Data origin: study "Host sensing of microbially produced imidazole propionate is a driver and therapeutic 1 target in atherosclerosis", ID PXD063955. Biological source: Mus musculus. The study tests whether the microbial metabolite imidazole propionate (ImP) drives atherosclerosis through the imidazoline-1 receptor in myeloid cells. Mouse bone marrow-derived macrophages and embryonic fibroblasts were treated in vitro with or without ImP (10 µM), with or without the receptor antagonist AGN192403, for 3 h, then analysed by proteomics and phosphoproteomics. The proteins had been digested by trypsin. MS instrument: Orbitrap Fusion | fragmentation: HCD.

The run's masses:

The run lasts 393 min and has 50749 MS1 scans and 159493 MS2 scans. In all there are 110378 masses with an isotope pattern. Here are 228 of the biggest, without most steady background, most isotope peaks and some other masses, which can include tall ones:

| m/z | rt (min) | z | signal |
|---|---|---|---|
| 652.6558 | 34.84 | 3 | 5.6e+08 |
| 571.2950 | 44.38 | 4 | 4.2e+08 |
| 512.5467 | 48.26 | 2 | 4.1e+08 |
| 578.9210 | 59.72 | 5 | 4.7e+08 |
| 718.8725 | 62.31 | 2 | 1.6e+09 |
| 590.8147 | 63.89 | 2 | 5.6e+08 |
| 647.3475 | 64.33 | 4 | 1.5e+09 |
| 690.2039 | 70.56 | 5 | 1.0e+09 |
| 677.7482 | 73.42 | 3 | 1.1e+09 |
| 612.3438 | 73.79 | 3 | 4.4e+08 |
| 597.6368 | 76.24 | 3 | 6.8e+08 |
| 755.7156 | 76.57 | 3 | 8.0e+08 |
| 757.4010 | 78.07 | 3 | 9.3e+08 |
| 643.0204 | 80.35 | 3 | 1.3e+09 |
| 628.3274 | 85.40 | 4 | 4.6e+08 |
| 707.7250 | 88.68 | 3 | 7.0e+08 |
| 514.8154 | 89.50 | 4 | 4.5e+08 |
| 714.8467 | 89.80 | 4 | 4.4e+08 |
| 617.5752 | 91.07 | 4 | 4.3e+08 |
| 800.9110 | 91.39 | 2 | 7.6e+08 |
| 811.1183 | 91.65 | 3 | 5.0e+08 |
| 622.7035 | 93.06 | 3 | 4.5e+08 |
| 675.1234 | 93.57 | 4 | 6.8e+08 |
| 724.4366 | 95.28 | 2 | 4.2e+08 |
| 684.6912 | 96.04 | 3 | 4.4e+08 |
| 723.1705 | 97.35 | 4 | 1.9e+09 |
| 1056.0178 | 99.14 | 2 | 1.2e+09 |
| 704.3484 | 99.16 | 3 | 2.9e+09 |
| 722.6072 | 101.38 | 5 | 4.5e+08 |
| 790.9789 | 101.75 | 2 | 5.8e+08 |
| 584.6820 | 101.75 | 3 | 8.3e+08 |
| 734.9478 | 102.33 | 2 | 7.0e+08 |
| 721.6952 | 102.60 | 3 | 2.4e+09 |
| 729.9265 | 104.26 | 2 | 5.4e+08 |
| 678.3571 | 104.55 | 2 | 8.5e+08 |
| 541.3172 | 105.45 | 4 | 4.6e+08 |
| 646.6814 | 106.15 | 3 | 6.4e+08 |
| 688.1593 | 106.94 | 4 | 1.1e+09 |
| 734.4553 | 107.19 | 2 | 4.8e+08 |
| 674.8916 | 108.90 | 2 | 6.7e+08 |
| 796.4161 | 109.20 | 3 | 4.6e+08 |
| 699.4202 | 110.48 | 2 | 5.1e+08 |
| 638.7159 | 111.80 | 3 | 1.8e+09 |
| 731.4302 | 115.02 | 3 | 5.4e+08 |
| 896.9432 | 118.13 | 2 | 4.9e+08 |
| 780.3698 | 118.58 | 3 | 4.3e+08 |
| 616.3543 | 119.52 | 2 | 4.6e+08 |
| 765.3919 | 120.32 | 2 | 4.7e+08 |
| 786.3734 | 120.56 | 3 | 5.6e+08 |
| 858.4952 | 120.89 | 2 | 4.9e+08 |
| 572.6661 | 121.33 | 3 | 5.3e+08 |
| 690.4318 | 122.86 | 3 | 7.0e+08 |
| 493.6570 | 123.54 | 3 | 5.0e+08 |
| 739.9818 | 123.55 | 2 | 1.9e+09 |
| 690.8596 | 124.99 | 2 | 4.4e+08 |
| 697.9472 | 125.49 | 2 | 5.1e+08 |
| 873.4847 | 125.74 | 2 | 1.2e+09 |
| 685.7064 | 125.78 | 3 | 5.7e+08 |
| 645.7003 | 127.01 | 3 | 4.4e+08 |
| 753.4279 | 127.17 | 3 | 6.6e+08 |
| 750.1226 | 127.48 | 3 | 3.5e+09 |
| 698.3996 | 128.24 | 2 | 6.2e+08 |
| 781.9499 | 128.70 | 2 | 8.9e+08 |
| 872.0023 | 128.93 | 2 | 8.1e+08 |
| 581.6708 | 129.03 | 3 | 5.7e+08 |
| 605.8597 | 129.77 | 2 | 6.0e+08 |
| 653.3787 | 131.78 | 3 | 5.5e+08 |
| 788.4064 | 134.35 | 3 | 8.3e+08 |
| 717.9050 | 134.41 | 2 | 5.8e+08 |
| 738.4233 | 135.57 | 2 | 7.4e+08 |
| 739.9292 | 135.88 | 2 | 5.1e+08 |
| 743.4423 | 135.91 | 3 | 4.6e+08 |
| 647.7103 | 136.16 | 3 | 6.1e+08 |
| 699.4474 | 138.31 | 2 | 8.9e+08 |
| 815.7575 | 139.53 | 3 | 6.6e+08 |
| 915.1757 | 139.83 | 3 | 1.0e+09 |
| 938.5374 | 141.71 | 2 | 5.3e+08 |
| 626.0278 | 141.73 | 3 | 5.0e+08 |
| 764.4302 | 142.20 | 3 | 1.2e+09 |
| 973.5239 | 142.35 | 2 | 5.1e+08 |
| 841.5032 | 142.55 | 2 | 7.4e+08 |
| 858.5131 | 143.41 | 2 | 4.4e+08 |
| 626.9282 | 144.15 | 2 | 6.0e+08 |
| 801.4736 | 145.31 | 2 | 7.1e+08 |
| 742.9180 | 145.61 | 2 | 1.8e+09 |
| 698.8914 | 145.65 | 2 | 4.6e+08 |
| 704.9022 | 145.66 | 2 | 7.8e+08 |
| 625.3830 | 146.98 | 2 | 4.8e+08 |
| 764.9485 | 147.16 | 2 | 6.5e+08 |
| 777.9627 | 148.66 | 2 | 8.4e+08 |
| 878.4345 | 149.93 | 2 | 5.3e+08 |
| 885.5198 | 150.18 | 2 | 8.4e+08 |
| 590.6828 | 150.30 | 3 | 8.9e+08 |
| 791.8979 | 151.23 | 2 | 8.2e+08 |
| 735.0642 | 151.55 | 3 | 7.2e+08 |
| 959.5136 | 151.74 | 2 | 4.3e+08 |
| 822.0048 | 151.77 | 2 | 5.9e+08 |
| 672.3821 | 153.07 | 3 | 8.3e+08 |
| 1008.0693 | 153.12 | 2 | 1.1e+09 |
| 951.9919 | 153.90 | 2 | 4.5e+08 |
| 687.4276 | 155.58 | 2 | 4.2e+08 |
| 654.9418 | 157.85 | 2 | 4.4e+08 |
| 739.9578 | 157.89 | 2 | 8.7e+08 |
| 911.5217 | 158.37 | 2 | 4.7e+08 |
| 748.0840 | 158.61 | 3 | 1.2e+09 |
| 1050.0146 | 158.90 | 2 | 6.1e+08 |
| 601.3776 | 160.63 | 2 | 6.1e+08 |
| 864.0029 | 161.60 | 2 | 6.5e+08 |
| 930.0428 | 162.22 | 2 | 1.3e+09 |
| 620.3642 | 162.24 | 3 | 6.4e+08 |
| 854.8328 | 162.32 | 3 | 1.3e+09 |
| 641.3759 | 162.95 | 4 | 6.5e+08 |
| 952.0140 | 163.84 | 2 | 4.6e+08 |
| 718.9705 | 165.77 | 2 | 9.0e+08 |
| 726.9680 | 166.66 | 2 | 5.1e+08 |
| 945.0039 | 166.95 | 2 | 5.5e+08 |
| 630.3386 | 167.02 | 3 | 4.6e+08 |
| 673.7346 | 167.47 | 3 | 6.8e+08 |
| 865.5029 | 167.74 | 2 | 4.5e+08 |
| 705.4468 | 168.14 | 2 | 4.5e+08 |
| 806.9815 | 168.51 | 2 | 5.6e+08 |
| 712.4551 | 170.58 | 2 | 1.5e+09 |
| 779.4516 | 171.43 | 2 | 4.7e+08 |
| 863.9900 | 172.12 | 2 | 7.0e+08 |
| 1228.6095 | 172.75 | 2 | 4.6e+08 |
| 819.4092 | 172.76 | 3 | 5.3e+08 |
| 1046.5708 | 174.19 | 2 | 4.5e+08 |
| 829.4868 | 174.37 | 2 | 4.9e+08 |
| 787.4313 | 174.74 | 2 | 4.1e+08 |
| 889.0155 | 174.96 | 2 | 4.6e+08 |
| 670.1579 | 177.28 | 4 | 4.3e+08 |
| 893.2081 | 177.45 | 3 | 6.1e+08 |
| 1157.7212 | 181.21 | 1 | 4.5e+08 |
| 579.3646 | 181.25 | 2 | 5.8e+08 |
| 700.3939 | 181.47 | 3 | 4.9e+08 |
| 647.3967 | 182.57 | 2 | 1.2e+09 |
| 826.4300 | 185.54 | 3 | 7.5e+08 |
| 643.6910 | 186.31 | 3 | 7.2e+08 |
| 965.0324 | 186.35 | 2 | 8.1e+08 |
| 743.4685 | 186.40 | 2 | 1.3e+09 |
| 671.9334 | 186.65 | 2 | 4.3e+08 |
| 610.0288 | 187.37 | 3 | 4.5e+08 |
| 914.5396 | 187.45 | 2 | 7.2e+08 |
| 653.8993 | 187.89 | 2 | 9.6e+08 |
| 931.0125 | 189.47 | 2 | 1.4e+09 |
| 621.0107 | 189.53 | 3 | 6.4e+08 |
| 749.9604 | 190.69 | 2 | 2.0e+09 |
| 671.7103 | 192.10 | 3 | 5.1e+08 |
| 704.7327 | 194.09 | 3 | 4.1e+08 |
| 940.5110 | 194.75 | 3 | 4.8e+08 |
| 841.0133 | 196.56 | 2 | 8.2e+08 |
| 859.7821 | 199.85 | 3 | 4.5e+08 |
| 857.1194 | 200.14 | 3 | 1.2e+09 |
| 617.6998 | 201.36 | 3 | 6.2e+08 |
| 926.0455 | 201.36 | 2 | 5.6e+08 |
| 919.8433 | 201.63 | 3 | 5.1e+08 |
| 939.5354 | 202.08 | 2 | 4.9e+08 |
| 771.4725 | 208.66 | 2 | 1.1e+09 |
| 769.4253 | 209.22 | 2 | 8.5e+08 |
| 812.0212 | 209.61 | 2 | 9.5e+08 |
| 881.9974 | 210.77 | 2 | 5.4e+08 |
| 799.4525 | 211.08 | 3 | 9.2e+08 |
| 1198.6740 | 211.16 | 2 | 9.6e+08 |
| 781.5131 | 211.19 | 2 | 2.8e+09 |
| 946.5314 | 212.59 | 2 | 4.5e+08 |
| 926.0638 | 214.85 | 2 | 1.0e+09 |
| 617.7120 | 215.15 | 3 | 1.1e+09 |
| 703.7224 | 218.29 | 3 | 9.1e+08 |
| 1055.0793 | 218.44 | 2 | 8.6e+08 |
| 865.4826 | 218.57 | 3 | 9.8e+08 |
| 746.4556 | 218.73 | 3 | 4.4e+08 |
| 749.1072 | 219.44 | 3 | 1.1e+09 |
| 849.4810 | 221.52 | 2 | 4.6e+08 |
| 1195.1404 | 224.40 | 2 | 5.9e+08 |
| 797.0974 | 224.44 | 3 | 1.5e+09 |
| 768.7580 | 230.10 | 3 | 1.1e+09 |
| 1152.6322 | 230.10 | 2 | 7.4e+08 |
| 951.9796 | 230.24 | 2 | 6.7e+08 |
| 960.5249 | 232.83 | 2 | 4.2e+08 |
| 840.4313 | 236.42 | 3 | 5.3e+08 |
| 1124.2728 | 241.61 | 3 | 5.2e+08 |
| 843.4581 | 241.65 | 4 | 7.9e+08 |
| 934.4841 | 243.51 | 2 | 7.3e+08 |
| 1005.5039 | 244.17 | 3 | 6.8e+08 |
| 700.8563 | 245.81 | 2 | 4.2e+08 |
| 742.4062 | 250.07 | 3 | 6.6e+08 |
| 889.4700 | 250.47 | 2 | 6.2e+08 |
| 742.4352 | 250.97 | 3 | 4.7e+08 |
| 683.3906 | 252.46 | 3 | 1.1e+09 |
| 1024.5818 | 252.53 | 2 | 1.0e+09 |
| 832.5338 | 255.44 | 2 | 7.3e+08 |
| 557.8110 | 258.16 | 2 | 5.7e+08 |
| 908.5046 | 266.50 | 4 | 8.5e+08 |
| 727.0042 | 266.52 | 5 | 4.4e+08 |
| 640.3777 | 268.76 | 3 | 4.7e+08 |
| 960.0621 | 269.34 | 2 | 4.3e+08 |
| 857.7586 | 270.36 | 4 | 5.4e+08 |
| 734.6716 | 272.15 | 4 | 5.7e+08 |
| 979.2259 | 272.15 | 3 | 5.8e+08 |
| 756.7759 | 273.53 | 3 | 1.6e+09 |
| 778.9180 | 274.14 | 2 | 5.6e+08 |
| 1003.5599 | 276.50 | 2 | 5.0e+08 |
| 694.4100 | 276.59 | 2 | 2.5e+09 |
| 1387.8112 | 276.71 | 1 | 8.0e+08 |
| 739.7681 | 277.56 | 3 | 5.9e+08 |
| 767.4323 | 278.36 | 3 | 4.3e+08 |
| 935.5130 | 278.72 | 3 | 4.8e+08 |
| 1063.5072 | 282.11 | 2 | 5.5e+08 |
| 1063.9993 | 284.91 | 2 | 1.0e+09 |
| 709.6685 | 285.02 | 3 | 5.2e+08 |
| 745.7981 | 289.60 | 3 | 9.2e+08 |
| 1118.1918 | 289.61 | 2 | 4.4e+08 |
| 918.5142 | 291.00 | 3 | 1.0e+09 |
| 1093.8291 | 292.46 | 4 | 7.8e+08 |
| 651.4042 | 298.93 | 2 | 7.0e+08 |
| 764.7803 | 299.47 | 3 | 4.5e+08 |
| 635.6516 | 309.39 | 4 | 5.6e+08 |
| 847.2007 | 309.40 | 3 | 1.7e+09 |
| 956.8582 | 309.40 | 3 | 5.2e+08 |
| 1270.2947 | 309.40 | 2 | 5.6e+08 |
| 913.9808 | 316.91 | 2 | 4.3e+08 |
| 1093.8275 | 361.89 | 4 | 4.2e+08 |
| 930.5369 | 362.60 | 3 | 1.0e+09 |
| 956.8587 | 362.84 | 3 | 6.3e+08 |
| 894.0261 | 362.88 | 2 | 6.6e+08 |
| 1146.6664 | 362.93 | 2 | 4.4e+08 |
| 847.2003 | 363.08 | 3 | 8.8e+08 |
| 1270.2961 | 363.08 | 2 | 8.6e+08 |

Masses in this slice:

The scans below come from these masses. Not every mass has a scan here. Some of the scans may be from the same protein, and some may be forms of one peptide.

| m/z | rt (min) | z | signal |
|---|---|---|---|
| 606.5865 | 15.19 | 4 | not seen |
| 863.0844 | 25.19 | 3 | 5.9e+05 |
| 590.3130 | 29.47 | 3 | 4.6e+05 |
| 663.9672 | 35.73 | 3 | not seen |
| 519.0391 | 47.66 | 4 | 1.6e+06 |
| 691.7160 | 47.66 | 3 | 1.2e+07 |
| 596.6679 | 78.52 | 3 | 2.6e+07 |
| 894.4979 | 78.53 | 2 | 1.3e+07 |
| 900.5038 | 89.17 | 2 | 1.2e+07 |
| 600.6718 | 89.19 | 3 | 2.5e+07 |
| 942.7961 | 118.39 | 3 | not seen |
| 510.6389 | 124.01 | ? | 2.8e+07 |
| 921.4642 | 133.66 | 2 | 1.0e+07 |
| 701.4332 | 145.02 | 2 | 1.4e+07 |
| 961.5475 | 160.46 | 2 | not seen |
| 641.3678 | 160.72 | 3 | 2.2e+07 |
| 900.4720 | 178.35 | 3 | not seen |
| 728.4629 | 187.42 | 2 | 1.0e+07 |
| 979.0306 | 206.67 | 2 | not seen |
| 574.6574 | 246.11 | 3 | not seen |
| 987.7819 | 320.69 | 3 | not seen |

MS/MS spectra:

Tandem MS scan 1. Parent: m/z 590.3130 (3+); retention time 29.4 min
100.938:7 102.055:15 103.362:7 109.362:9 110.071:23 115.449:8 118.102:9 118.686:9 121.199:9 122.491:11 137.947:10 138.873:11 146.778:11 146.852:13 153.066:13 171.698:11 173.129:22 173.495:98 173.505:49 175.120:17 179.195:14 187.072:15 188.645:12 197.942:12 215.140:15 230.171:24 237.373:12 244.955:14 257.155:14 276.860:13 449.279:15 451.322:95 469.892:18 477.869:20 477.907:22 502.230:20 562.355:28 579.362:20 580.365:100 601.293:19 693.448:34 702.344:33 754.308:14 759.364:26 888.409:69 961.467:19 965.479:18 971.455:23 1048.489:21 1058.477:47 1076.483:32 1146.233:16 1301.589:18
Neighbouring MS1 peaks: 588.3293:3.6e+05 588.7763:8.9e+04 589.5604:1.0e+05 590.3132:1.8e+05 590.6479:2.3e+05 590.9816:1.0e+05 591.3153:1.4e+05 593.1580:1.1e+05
What it could be:
1. ERSEVTGETSLEK[+304.2071], 0.99
Labelled peaks: y1 = 451.32, y2 = 580.37, y3 = 693.45, b4 = 502.23, b5 = 601.29, b6 = 702.34, b7 = 759.36, b8 = 888.41, b10 = 1076.48, y2-H2O = 562.36, b9-H2O = 971.46, b10-H2O = 1058.48, b12-NH3 = 1301.59, a1 = 102.06, a10 = 1048.49, int GE = 187.07

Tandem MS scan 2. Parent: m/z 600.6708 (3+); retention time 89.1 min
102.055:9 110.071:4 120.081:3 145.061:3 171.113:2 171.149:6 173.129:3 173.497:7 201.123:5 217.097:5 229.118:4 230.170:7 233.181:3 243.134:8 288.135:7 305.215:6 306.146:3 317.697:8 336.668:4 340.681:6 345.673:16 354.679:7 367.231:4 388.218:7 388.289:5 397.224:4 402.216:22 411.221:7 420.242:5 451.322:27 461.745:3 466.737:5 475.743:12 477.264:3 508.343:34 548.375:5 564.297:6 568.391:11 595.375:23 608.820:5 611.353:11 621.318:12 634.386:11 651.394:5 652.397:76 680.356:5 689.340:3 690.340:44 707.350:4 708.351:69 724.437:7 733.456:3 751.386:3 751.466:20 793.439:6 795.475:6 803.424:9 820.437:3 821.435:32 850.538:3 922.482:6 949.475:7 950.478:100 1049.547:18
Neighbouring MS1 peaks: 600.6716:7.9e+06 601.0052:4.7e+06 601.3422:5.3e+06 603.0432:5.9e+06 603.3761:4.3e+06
What it could be:
1. [+304.2071]-DGSGSIEVVGSGK[+304.2071], 0.99
Labelled peaks: y1 = 451.32, y2 = 508.34, y3 = 595.38, y4 = 652.40, y5 = 751.47, y6 = 850.54, b1 = 420.24, b2 = 477.26, b3 = 564.30, b4 = 621.32, b5 = 708.35, b6 = 821.44, b7 = 950.48, b8 = 1049.55, y4-H2O = 634.39, y4-H2O++ = 317.70, y5-H2O = 733.46, y5-H2O++ = 367.23, b5-H2O = 690.34, b6-H2O = 803.42, a5 = 680.36, a6 = 793.44, a7 = 922.48, int GS = 145.06, int SI-CO = 173.13, int SI = 201.12, int EV = 229.12, int IE = 243.13, immonium E = 102.06, intact tag = 305.22

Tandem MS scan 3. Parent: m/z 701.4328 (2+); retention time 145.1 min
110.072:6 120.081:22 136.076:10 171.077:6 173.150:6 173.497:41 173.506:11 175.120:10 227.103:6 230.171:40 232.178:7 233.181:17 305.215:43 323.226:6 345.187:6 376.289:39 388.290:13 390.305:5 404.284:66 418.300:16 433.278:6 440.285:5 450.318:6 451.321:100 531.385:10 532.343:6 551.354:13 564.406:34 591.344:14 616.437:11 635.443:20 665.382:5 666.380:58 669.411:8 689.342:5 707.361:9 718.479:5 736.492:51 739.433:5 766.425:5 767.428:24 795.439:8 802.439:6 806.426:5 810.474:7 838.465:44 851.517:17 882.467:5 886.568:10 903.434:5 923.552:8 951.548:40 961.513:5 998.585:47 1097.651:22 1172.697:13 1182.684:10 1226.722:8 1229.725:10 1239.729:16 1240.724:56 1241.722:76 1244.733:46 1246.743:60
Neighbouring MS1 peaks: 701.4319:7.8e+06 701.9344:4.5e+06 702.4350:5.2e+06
What it could be:
1. [+304.2071]-VFDTALK[+304.2071], 0.99
Labelled peaks: y1 = 451.32, y2 = 564.41, y3 = 635.44, y4 = 736.49, y5 = 851.52, y6 = 998.59, b1 = 404.28, b2 = 551.35, b3 = 666.38, b4 = 767.43, b5 = 838.47, b6 = 951.55, y4-H2O = 718.48, a1 = 376.29, a4 = 739.43, a5 = 810.47, a6 = 923.55, immonium F = 120.08, intact tag = 305.22

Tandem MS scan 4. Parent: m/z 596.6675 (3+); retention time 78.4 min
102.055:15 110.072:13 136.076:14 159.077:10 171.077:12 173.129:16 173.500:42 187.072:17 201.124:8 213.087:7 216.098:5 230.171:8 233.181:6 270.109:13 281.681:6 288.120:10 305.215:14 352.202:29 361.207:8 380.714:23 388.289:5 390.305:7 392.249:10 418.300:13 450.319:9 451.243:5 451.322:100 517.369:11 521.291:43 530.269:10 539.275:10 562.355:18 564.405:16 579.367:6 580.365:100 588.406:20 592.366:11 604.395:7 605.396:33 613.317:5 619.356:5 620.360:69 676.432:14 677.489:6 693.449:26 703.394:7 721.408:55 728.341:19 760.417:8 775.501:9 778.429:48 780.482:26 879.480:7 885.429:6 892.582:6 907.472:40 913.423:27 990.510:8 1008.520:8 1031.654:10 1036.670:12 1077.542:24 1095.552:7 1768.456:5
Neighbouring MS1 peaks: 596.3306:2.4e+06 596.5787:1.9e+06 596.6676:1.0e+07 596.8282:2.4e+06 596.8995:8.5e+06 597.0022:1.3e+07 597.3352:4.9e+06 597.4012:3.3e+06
Relative to scan 1, the neutral mass is about 19.06 Da heavier. The peaks in common include scan 1's y1, y2 and y3. Moved by the same mass: that scan's b4 to 521.29 (b2 here), b5 to 620.36 (b3 here), b6 to 721.41 (b4 here), b7 to 778.43 (b5 here), b8 to 907.47 (b6 here).
What it could be:
1. [+304.2071]-SEVTGETSLEK[+304.2071], 0.99
Labelled peaks: y1 = 451.32, y2 = 580.37, y3 = 693.45, y4 = 780.48, b1 = 392.25, b2 = 521.29, b3 = 620.36, b4 = 721.41, b5 = 778.43, b6 = 907.47, b7 = 1008.52, b8 = 1095.55, y2-H2O = 562.36, y2-H2O++ = 281.68, b4-H2O = 703.39, b5-H2O = 760.42, b7-H2O = 990.51, b8-H2O = 1077.54, a3 = 592.37, a6 = 879.48, int TG = 159.08, int VT-CO = 173.13, int GE = 187.07, int VT = 201.12, int TGE-H2O = 270.11, int TGE = 288.12, immonium E = 102.06, intact tag = 305.22

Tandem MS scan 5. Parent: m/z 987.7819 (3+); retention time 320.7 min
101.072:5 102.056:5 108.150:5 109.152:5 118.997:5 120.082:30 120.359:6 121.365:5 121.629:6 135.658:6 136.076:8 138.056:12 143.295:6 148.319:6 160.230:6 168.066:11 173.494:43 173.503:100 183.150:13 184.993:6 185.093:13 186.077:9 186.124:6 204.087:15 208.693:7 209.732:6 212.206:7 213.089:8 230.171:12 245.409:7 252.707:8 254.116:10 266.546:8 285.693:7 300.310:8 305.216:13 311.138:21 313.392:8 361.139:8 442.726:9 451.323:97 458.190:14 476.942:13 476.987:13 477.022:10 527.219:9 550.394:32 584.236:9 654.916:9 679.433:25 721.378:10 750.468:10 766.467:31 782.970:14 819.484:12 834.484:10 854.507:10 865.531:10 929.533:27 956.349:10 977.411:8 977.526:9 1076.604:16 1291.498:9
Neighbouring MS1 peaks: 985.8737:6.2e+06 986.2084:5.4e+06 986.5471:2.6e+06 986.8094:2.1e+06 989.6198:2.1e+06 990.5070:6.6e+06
What it could be: unassigned

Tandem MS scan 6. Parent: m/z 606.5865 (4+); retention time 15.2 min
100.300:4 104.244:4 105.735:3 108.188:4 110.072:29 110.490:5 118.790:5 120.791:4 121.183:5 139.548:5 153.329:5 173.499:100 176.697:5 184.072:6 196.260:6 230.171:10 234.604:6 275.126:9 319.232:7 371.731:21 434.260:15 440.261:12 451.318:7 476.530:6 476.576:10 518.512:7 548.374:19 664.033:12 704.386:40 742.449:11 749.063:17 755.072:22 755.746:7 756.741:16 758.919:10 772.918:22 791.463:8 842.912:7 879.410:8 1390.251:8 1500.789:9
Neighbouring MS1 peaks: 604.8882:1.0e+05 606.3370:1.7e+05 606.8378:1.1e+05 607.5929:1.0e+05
What it could be:
1. [+304.2071]-EPAK[+304.2071]EEDHHHGPK[+304.2071], 0.99
Labelled peaks: y1 = 451.32, y2 = 548.37, y4 = 742.45, y4++ = 371.73, y5++ = 440.26, y12+++ = 664.03, b1 = 434.26, b7++ = 704.39, b8++ = 772.92, immonium H = 110.07

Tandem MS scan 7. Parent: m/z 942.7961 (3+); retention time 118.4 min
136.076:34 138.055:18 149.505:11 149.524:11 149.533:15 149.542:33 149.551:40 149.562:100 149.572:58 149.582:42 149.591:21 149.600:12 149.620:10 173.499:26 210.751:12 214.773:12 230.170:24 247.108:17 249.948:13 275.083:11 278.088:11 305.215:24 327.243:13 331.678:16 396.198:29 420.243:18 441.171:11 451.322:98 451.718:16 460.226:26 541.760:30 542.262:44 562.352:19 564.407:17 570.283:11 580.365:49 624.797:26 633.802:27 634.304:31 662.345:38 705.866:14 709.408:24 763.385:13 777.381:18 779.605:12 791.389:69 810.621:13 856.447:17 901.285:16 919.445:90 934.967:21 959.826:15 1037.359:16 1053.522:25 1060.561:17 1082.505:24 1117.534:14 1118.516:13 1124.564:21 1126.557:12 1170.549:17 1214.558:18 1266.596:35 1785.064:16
What it could be:
1. [+304.2071]-DNQEQYTTIQIANM[+15.9949]M[+15.9949]EEK[+304.2071], 0.99
Labelled peaks: y1 = 451.32, y2 = 580.37, y3 = 709.41, y4 = 856.45, b1 = 420.24, b3 = 662.35, b4 = 791.39, b5 = 919.45, b6 = 1082.51, y2-H2O = 562.35, y6-CH4SO = 1053.52, y7-CH4SO = 1124.56, y7-H2O = 1170.55, y10-NH3++ = 763.39, b8-H2O = 1266.60, immonium Y = 136.08, intact tag = 305.22

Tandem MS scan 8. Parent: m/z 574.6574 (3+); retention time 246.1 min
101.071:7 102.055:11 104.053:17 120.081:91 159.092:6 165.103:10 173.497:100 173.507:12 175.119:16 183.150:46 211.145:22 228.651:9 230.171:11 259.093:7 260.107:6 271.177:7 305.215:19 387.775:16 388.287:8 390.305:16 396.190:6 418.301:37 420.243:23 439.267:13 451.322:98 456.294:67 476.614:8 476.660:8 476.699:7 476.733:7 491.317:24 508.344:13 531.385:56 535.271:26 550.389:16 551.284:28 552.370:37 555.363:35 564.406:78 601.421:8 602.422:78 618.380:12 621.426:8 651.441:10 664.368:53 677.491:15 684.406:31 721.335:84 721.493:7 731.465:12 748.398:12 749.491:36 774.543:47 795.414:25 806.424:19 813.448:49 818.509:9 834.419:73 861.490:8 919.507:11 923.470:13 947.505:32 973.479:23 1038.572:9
What it could be:
1. [+304.2071]-LIAFC[+57.0215]EEVPALR, 0.99
Labelled peaks: y1 = 175.12, y4 = 456.29, y4++ = 228.65, y5 = 555.36, y6 = 684.41, y7 = 813.45, y8 = 973.48, b1 = 418.30, b2 = 531.39, b3 = 602.42, b4 = 749.49, b6 = 1038.57, y2-NH3 = 271.18, y4-NH3 = 439.27, a1 = 390.31, a4 = 721.49, parent++ = 861.49, immonium E = 102.06, immonium F = 120.08, intact tag = 305.22

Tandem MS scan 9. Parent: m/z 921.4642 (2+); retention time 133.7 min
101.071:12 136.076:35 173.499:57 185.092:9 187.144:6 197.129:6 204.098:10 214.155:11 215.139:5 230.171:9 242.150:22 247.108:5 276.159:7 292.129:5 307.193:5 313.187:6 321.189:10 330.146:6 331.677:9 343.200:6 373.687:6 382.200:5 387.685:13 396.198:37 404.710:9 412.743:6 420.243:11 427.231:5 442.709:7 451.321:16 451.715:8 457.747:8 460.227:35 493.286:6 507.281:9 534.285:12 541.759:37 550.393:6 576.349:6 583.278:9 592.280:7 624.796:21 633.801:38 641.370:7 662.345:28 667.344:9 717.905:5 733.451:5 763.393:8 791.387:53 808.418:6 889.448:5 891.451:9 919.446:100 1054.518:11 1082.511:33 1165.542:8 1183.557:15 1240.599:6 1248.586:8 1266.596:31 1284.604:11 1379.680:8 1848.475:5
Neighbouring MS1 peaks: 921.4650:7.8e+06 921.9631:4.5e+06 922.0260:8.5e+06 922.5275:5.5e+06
Relative to scan 7, this peptide measures about 984.45 Da lighter. Recurring here: scan 7's b1, b3, b4, b5 and b6.
What it could be:
1. [+304.2071]-DNQEQYTTIQIAN, 0.99
Labelled peaks: y2 = 204.10, b1 = 420.24, b2 = 534.29, b3 = 662.35, b4 = 791.39, b5 = 919.45, b6 = 1082.51, b7 = 1183.56, b8 = 1284.60, y4-H2O = 427.23, y6-H2O = 641.37, b7-H2O = 1165.54, b8-H2O = 1266.60, b9-H2O = 1379.68, a4 = 763.39, a5 = 891.45, a6 = 1054.52, int QIA = 313.19, int TIQ = 343.20, immonium Q = 101.07, immonium Y = 136.08

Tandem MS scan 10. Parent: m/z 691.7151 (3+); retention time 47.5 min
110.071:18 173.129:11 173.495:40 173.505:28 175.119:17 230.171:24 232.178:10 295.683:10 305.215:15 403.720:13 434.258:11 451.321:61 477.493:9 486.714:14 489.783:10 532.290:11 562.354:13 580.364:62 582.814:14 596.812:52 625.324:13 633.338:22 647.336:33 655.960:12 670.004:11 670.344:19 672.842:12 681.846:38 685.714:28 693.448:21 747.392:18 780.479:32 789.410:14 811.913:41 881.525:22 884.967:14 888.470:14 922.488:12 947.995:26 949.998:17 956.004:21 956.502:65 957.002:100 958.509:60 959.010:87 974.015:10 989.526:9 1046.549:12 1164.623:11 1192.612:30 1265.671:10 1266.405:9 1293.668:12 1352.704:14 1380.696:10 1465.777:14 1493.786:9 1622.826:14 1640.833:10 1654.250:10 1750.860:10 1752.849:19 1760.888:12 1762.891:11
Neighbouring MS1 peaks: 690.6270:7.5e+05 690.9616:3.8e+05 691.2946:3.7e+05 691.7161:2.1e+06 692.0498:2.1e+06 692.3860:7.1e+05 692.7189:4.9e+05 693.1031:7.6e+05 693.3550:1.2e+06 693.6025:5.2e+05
Compared with scan 1, the neutral mass is about 304.21 Da heavier. Shared peaks include that scan's y1, y2 and y3. Shifted by that mass: that scan's b8 to 1192.61, b10 to 1380.70.
What it could be:
1. [+304.2071]-ERSEVTGETSLEK[+304.2071], 0.99
Labelled peaks: y1 = 451.32, y2 = 580.36, y3 = 693.45, y4 = 780.48, y5 = 881.53, b1 = 434.26, b2++ = 295.68, b4++ = 403.72, b7++ = 532.29, b8 = 1192.61, b8++ = 596.81, b9 = 1293.67, b9++ = 647.34, b10 = 1380.70, b11 = 1493.79, b11++ = 747.39, b12 = 1622.83, b12++ = 811.91, y2-H2O = 562.35, y11-H2O = 1465.78, b4-NH3 = 789.41, b5-NH3 = 888.47, b6-NH3 = 989.53, b7-NH3 = 1046.55, b10-H2O++ = 681.85, a8 = 1164.62, a9 = 1265.67, a10 = 1352.70, parent-H2O+++ = 685.71, intact tag = 305.22

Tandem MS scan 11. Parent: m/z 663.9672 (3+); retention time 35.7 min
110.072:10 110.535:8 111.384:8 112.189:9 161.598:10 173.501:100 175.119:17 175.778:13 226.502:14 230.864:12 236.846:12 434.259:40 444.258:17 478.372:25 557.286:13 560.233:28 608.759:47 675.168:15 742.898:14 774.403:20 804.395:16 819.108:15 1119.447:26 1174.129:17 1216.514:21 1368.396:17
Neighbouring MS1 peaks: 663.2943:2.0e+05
What it could be:
1. [+304.2071]-EPDQPPC[+57.0215]C[+57.0215]EEPTAR, 0.90
Labelled peaks: y1 = 175.12, y4 = 444.26, y9++ = 560.23, y10 = 1216.51, y10++ = 608.76, b1 = 434.26, b4 = 774.40

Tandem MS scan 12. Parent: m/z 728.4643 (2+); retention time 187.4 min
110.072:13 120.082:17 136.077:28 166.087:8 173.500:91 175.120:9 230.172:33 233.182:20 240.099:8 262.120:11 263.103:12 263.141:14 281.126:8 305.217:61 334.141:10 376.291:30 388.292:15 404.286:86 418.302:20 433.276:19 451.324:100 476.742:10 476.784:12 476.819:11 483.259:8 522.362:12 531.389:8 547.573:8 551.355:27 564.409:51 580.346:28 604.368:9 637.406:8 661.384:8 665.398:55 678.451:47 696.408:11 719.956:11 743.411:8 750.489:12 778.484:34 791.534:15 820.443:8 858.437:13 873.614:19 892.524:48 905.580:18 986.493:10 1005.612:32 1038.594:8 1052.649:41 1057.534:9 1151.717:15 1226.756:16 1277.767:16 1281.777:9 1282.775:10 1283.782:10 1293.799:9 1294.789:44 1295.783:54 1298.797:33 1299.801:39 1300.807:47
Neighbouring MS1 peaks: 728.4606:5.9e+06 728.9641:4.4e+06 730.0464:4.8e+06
What it could be:
1. [+304.2071]-VFNINLK[+304.2071], 0.99
Labelled peaks: y1 = 451.32, y2 = 564.41, y3 = 678.45, y4 = 791.53, y5 = 905.58, y6 = 1052.65, b1 = 404.29, b2 = 551.36, b3 = 665.40, b4 = 778.48, b5 = 892.52, b6 = 1005.61, a1 = 376.29, a3 = 637.41, a4 = 750.49, parent-NH3++ = 719.96, int FN = 262.12, immonium F = 120.08, intact tag = 305.22

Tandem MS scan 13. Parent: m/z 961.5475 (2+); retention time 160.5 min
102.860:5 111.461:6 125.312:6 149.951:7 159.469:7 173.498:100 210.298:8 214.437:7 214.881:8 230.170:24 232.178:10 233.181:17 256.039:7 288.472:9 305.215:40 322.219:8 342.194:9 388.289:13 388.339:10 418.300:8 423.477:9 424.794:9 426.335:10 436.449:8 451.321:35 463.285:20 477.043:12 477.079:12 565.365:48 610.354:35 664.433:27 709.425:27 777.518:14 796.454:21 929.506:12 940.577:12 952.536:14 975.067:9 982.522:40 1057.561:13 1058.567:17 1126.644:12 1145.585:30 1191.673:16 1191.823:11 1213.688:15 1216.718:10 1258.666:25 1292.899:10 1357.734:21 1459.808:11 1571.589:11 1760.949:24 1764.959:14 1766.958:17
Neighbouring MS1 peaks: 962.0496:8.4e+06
What it could be:
1. [+304.2071]-GTFVSGEYLVNK[+304.2071], 0.99
Labelled peaks: y1 = 451.32, y2 = 565.37, y3 = 664.43, y4 = 777.52, y5 = 940.58, y7 = 1126.64, y8 = 1213.69, y10 = 1459.81, b2 = 463.29, b3 = 610.35, b4 = 709.43, b5 = 796.45, b7 = 982.52, b8 = 1145.59, b9 = 1258.67, b10 = 1357.73, intact tag = 305.22

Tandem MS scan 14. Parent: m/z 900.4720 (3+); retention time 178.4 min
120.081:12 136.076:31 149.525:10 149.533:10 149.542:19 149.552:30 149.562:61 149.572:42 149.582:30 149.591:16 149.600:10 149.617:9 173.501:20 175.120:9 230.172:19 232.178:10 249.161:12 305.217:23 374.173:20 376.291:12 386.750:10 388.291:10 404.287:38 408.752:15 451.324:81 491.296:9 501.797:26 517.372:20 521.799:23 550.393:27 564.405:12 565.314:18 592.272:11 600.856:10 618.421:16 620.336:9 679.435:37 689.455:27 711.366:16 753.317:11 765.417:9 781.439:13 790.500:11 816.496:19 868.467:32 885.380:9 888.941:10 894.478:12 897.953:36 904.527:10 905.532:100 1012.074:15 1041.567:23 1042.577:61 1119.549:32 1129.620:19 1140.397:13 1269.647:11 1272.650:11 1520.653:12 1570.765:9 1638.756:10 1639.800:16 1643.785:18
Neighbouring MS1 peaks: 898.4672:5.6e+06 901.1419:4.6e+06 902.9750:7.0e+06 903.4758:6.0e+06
What it could be:
1. [+304.2071]-VLTATDPFEYESPEHEVK[+304.2071], 0.99
Labelled peaks: y1 = 451.32, y2 = 550.39, y3 = 679.44, y4 = 816.50, y4++ = 408.75, y6++ = 521.80, y7 = 1129.62, y7++ = 565.31, y9++ = 711.37, y12++ = 897.95, b1 = 404.29, b2 = 517.37, b3 = 618.42, b4 = 689.46, b5 = 790.50, b6 = 905.53, y12-H2O++ = 888.94, a1 = 376.29, parent-H2O+++ = 894.48, int PFE = 374.17, int PFEYES = 753.32, immonium F = 120.08, immonium Y = 136.08, intact tag = 305.22

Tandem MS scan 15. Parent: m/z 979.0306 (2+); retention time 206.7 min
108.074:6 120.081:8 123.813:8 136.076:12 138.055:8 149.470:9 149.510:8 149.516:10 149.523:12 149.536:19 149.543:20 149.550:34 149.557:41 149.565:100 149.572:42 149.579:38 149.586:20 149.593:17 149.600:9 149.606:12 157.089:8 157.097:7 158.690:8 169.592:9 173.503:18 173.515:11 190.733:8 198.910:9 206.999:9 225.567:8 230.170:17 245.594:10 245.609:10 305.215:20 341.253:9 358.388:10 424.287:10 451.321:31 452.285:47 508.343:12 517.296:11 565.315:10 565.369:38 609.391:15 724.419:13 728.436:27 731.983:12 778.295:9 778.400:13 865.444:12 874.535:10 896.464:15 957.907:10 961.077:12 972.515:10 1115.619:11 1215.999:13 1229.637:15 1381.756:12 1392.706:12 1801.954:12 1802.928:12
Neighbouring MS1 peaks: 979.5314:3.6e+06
What it could be:
1. [+304.2071]-FIYYGIGDDTGK[+304.2071], 0.99
Labelled peaks: y1 = 451.32, y2 = 508.34, y3 = 609.39, y4 = 724.42, y6 = 896.46, y9 = 1229.64, y10 = 1392.71, b1 = 452.29, b2 = 565.37, b3 = 728.44, a1 = 424.29, immonium F = 120.08, immonium Y = 136.08, intact tag = 305.22

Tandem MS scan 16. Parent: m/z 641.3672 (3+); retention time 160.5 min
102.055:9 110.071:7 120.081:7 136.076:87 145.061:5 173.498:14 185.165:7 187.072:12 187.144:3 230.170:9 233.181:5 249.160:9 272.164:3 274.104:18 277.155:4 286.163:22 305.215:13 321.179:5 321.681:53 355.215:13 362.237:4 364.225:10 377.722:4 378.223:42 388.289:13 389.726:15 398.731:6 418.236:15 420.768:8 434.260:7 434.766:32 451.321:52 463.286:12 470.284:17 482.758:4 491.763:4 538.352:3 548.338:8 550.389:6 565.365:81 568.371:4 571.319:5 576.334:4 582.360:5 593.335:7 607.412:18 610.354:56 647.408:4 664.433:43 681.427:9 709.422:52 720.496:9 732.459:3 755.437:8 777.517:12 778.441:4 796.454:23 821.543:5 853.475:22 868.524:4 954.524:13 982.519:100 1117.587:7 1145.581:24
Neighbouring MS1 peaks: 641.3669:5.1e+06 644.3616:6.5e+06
Same neutral mass as scan 13, at another charge and at about the same time. Shared peaks include scan 13's b4, b5, b7, b8, y1, y2, y3 and y4.
What it could be:
1. [+304.2071]-GTFVSGEYLVNK[+304.2071], 0.99
Labelled peaks: y1 = 451.32, y2 = 565.37, y3 = 664.43, y4 = 777.52, b1 = 362.24, b2 = 463.29, b3 = 610.35, b4 = 709.42, b5 = 796.45, b6 = 853.48, b7 = 982.52, b8 = 1145.58, y2-NH3 = 548.34, y3-NH3 = 647.41, b5-H2O = 778.44, a3 = 582.36, a4 = 681.43, a7 = 954.52, a8 = 1117.59, int SG = 145.06, int GE = 187.07, int YL-CO = 249.16, int SGE = 274.10, int YL = 277.16, immonium E = 102.06, immonium F = 120.08, immonium Y = 136.08, intact tag = 305.22
Likely co-fragmented peptide: [+304.2071]-EHALLAYTLGVK[+304.2071], 3+, precursor 641.72. Ions: y2 = 550.39, b2 = 571.32, y3 = 607.41, y4 = 720.50, b4 = 755.44, y5 = 821.54, b5 = 868.52

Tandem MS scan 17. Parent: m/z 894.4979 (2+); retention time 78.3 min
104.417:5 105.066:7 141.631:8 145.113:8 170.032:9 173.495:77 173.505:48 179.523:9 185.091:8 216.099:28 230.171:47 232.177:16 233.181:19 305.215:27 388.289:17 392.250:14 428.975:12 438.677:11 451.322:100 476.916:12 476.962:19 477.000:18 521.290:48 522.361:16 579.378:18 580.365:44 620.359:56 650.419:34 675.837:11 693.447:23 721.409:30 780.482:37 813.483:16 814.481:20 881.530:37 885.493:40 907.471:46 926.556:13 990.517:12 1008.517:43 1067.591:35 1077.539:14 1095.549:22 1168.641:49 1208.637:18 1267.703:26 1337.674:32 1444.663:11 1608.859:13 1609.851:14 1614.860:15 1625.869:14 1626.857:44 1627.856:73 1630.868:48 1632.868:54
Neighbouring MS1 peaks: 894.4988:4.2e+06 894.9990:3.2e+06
Same neutral mass as scan 4, in a different charge state and at about the same time. Shared peaks include scan 4's b4, b6, b7, b8, y1, y2, y3 and y4.
What it could be:
1. [+304.2071]-SEVTGETSLEK[+304.2071], 0.99
Labelled peaks: y1 = 451.32, y2 = 580.37, y3 = 693.45, y4 = 780.48, y5 = 881.53, y7 = 1067.59, y8 = 1168.64, y9 = 1267.70, b1 = 392.25, b2 = 521.29, b3 = 620.36, b4 = 721.41, b6 = 907.47, b7 = 1008.52, b8 = 1095.55, b9 = 1208.64, b10 = 1337.67, b7-H2O = 990.52, b8-H2O = 1077.54, parent-H2O++ = 885.49, intact tag = 305.22

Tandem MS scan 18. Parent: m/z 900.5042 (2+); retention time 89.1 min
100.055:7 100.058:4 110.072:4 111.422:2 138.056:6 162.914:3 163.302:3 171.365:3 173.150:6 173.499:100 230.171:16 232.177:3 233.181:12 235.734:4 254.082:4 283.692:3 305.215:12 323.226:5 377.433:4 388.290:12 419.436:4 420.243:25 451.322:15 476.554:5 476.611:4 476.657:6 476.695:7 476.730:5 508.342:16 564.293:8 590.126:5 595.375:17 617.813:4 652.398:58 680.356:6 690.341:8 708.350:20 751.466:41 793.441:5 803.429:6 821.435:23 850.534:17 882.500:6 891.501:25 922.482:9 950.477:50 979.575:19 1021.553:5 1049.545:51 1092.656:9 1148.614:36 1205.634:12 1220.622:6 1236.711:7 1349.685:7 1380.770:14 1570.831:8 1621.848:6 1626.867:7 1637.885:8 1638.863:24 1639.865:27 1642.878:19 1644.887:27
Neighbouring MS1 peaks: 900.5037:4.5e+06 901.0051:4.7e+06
The same neutral mass as scan 2, in a different charge state and at about the same time. Shared peaks include scan 2's b7, b8, y1, y2, y3, y4, y5 and y6.
What it could be:
1. [+304.2071]-DGSGSIEVVGSGK[+304.2071], 0.99
Labelled peaks: y1 = 451.32, y2 = 508.34, y3 = 595.38, y4 = 652.40, y5 = 751.47, y6 = 850.53, y7 = 979.58, y8 = 1092.66, y10 = 1236.71, y12 = 1380.77, b1 = 420.24, b3 = 564.29, b5 = 708.35, b6 = 821.44, b7 = 950.48, b8 = 1049.55, b9 = 1148.61, b10 = 1205.63, b12 = 1349.69, b5-H2O = 690.34, b6-H2O = 803.43, a5 = 680.36, a6 = 793.44, a7 = 922.48, a8 = 1021.55, parent-H2O++ = 891.50, intact tag = 305.22

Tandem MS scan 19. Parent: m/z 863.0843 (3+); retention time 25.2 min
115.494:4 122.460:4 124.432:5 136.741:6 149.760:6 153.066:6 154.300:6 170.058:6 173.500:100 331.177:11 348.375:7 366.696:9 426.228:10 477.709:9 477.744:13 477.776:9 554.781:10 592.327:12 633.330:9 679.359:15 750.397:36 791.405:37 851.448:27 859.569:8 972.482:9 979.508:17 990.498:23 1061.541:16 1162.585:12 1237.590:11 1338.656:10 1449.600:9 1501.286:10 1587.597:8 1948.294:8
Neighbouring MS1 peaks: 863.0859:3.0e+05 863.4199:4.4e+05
What it could be:
1. [+304.2071]-GETSATQEETSTAQAGTSTAQAR, 0.99
Labelled peaks: y6 = 633.33, y8 = 791.41, y10 = 990.50, y11 = 1061.54, y12 = 1162.59, b3 = 592.33, b4 = 679.36, b5 = 750.40, b6 = 851.45, b7 = 979.51, b9 = 1237.59, y10-H2O = 972.48

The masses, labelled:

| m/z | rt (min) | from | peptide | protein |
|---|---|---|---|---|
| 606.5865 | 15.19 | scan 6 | [+304.2071]-EPAK[+304.2071]EEDHHHGPK[+304.2071] | Ifi204 |
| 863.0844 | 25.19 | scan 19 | [+304.2071]-GETSATQEETSTAQAGTSTAQAR | Ifi204 |
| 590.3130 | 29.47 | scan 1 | ERSEVTGETSLEK[+304.2071] | Ifi204 (or a close relative) |
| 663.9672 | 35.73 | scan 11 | [+304.2071]-EPDQPPC[+57.0215]C[+57.0215]EEPTAR | Ifi204 (or a close relative) |
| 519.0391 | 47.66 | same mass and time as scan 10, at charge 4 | [+304.2071]-ERSEVTGETSLEK[+304.2071] | Ifi204 (or a close relative) |
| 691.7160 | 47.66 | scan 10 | [+304.2071]-ERSEVTGETSLEK[+304.2071] | Ifi204 (or a close relative) |
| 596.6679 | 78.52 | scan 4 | [+304.2071]-SEVTGETSLEK[+304.2071] | Ifi204 (or a close relative) |
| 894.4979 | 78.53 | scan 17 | [+304.2071]-SEVTGETSLEK[+304.2071] | Ifi204 (or a close relative) |
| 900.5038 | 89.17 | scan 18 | [+304.2071]-DGSGSIEVVGSGK[+304.2071] | Ifi204 |
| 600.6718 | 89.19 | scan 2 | [+304.2071]-DGSGSIEVVGSGK[+304.2071] | Ifi204 |
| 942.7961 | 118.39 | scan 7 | [+304.2071]-DNQEQYTTIQIANM[+15.9949]M[+15.9949]EEK[+304.2071] | Ifi204 (or a close relative) |
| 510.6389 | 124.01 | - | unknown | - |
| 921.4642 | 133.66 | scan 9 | [+304.2071]-DNQEQYTTIQIAN | Ifi204 (or a close relative) |
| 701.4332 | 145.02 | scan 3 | [+304.2071]-VFDTALK[+304.2071] | Ifi204 |
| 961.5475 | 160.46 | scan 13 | [+304.2071]-GTFVSGEYLVNK[+304.2071] | Ifi204 |
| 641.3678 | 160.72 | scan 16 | [+304.2071]-GTFVSGEYLVNK[+304.2071] | Ifi204 |
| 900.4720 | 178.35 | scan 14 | [+304.2071]-VLTATDPFEYESPEHEVK[+304.2071] | Ifi204 (or a close relative) |
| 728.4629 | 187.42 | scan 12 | [+304.2071]-VFNINLK[+304.2071] | Ifi204 (or a close relative) |
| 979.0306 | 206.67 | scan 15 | [+304.2071]-FIYYGIGDDTGK[+304.2071] | Ifi204 |
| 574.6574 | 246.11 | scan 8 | [+304.2071]-LIAFC[+57.0215]EEVPALR | Ifi204 |
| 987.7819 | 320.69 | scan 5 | unknown | - |

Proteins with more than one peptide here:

- Scans 1, 2, 3, 4, 6, 7, 8, 9, 10, 11, 12, 13, 14, 15, 16, 17, 18 and 19: 14 peptides of Interferon-activable protein 204 (Ifi204, P0DOV2). These scans cover residues 38-55, 65-76, 85-97, 120-142, 174-187, 233-250, 268-274, 362-374, 421-433, 470-476, 539-550 and 557-568 of its 619 residues. 7 of the peptides could also come from a close relative.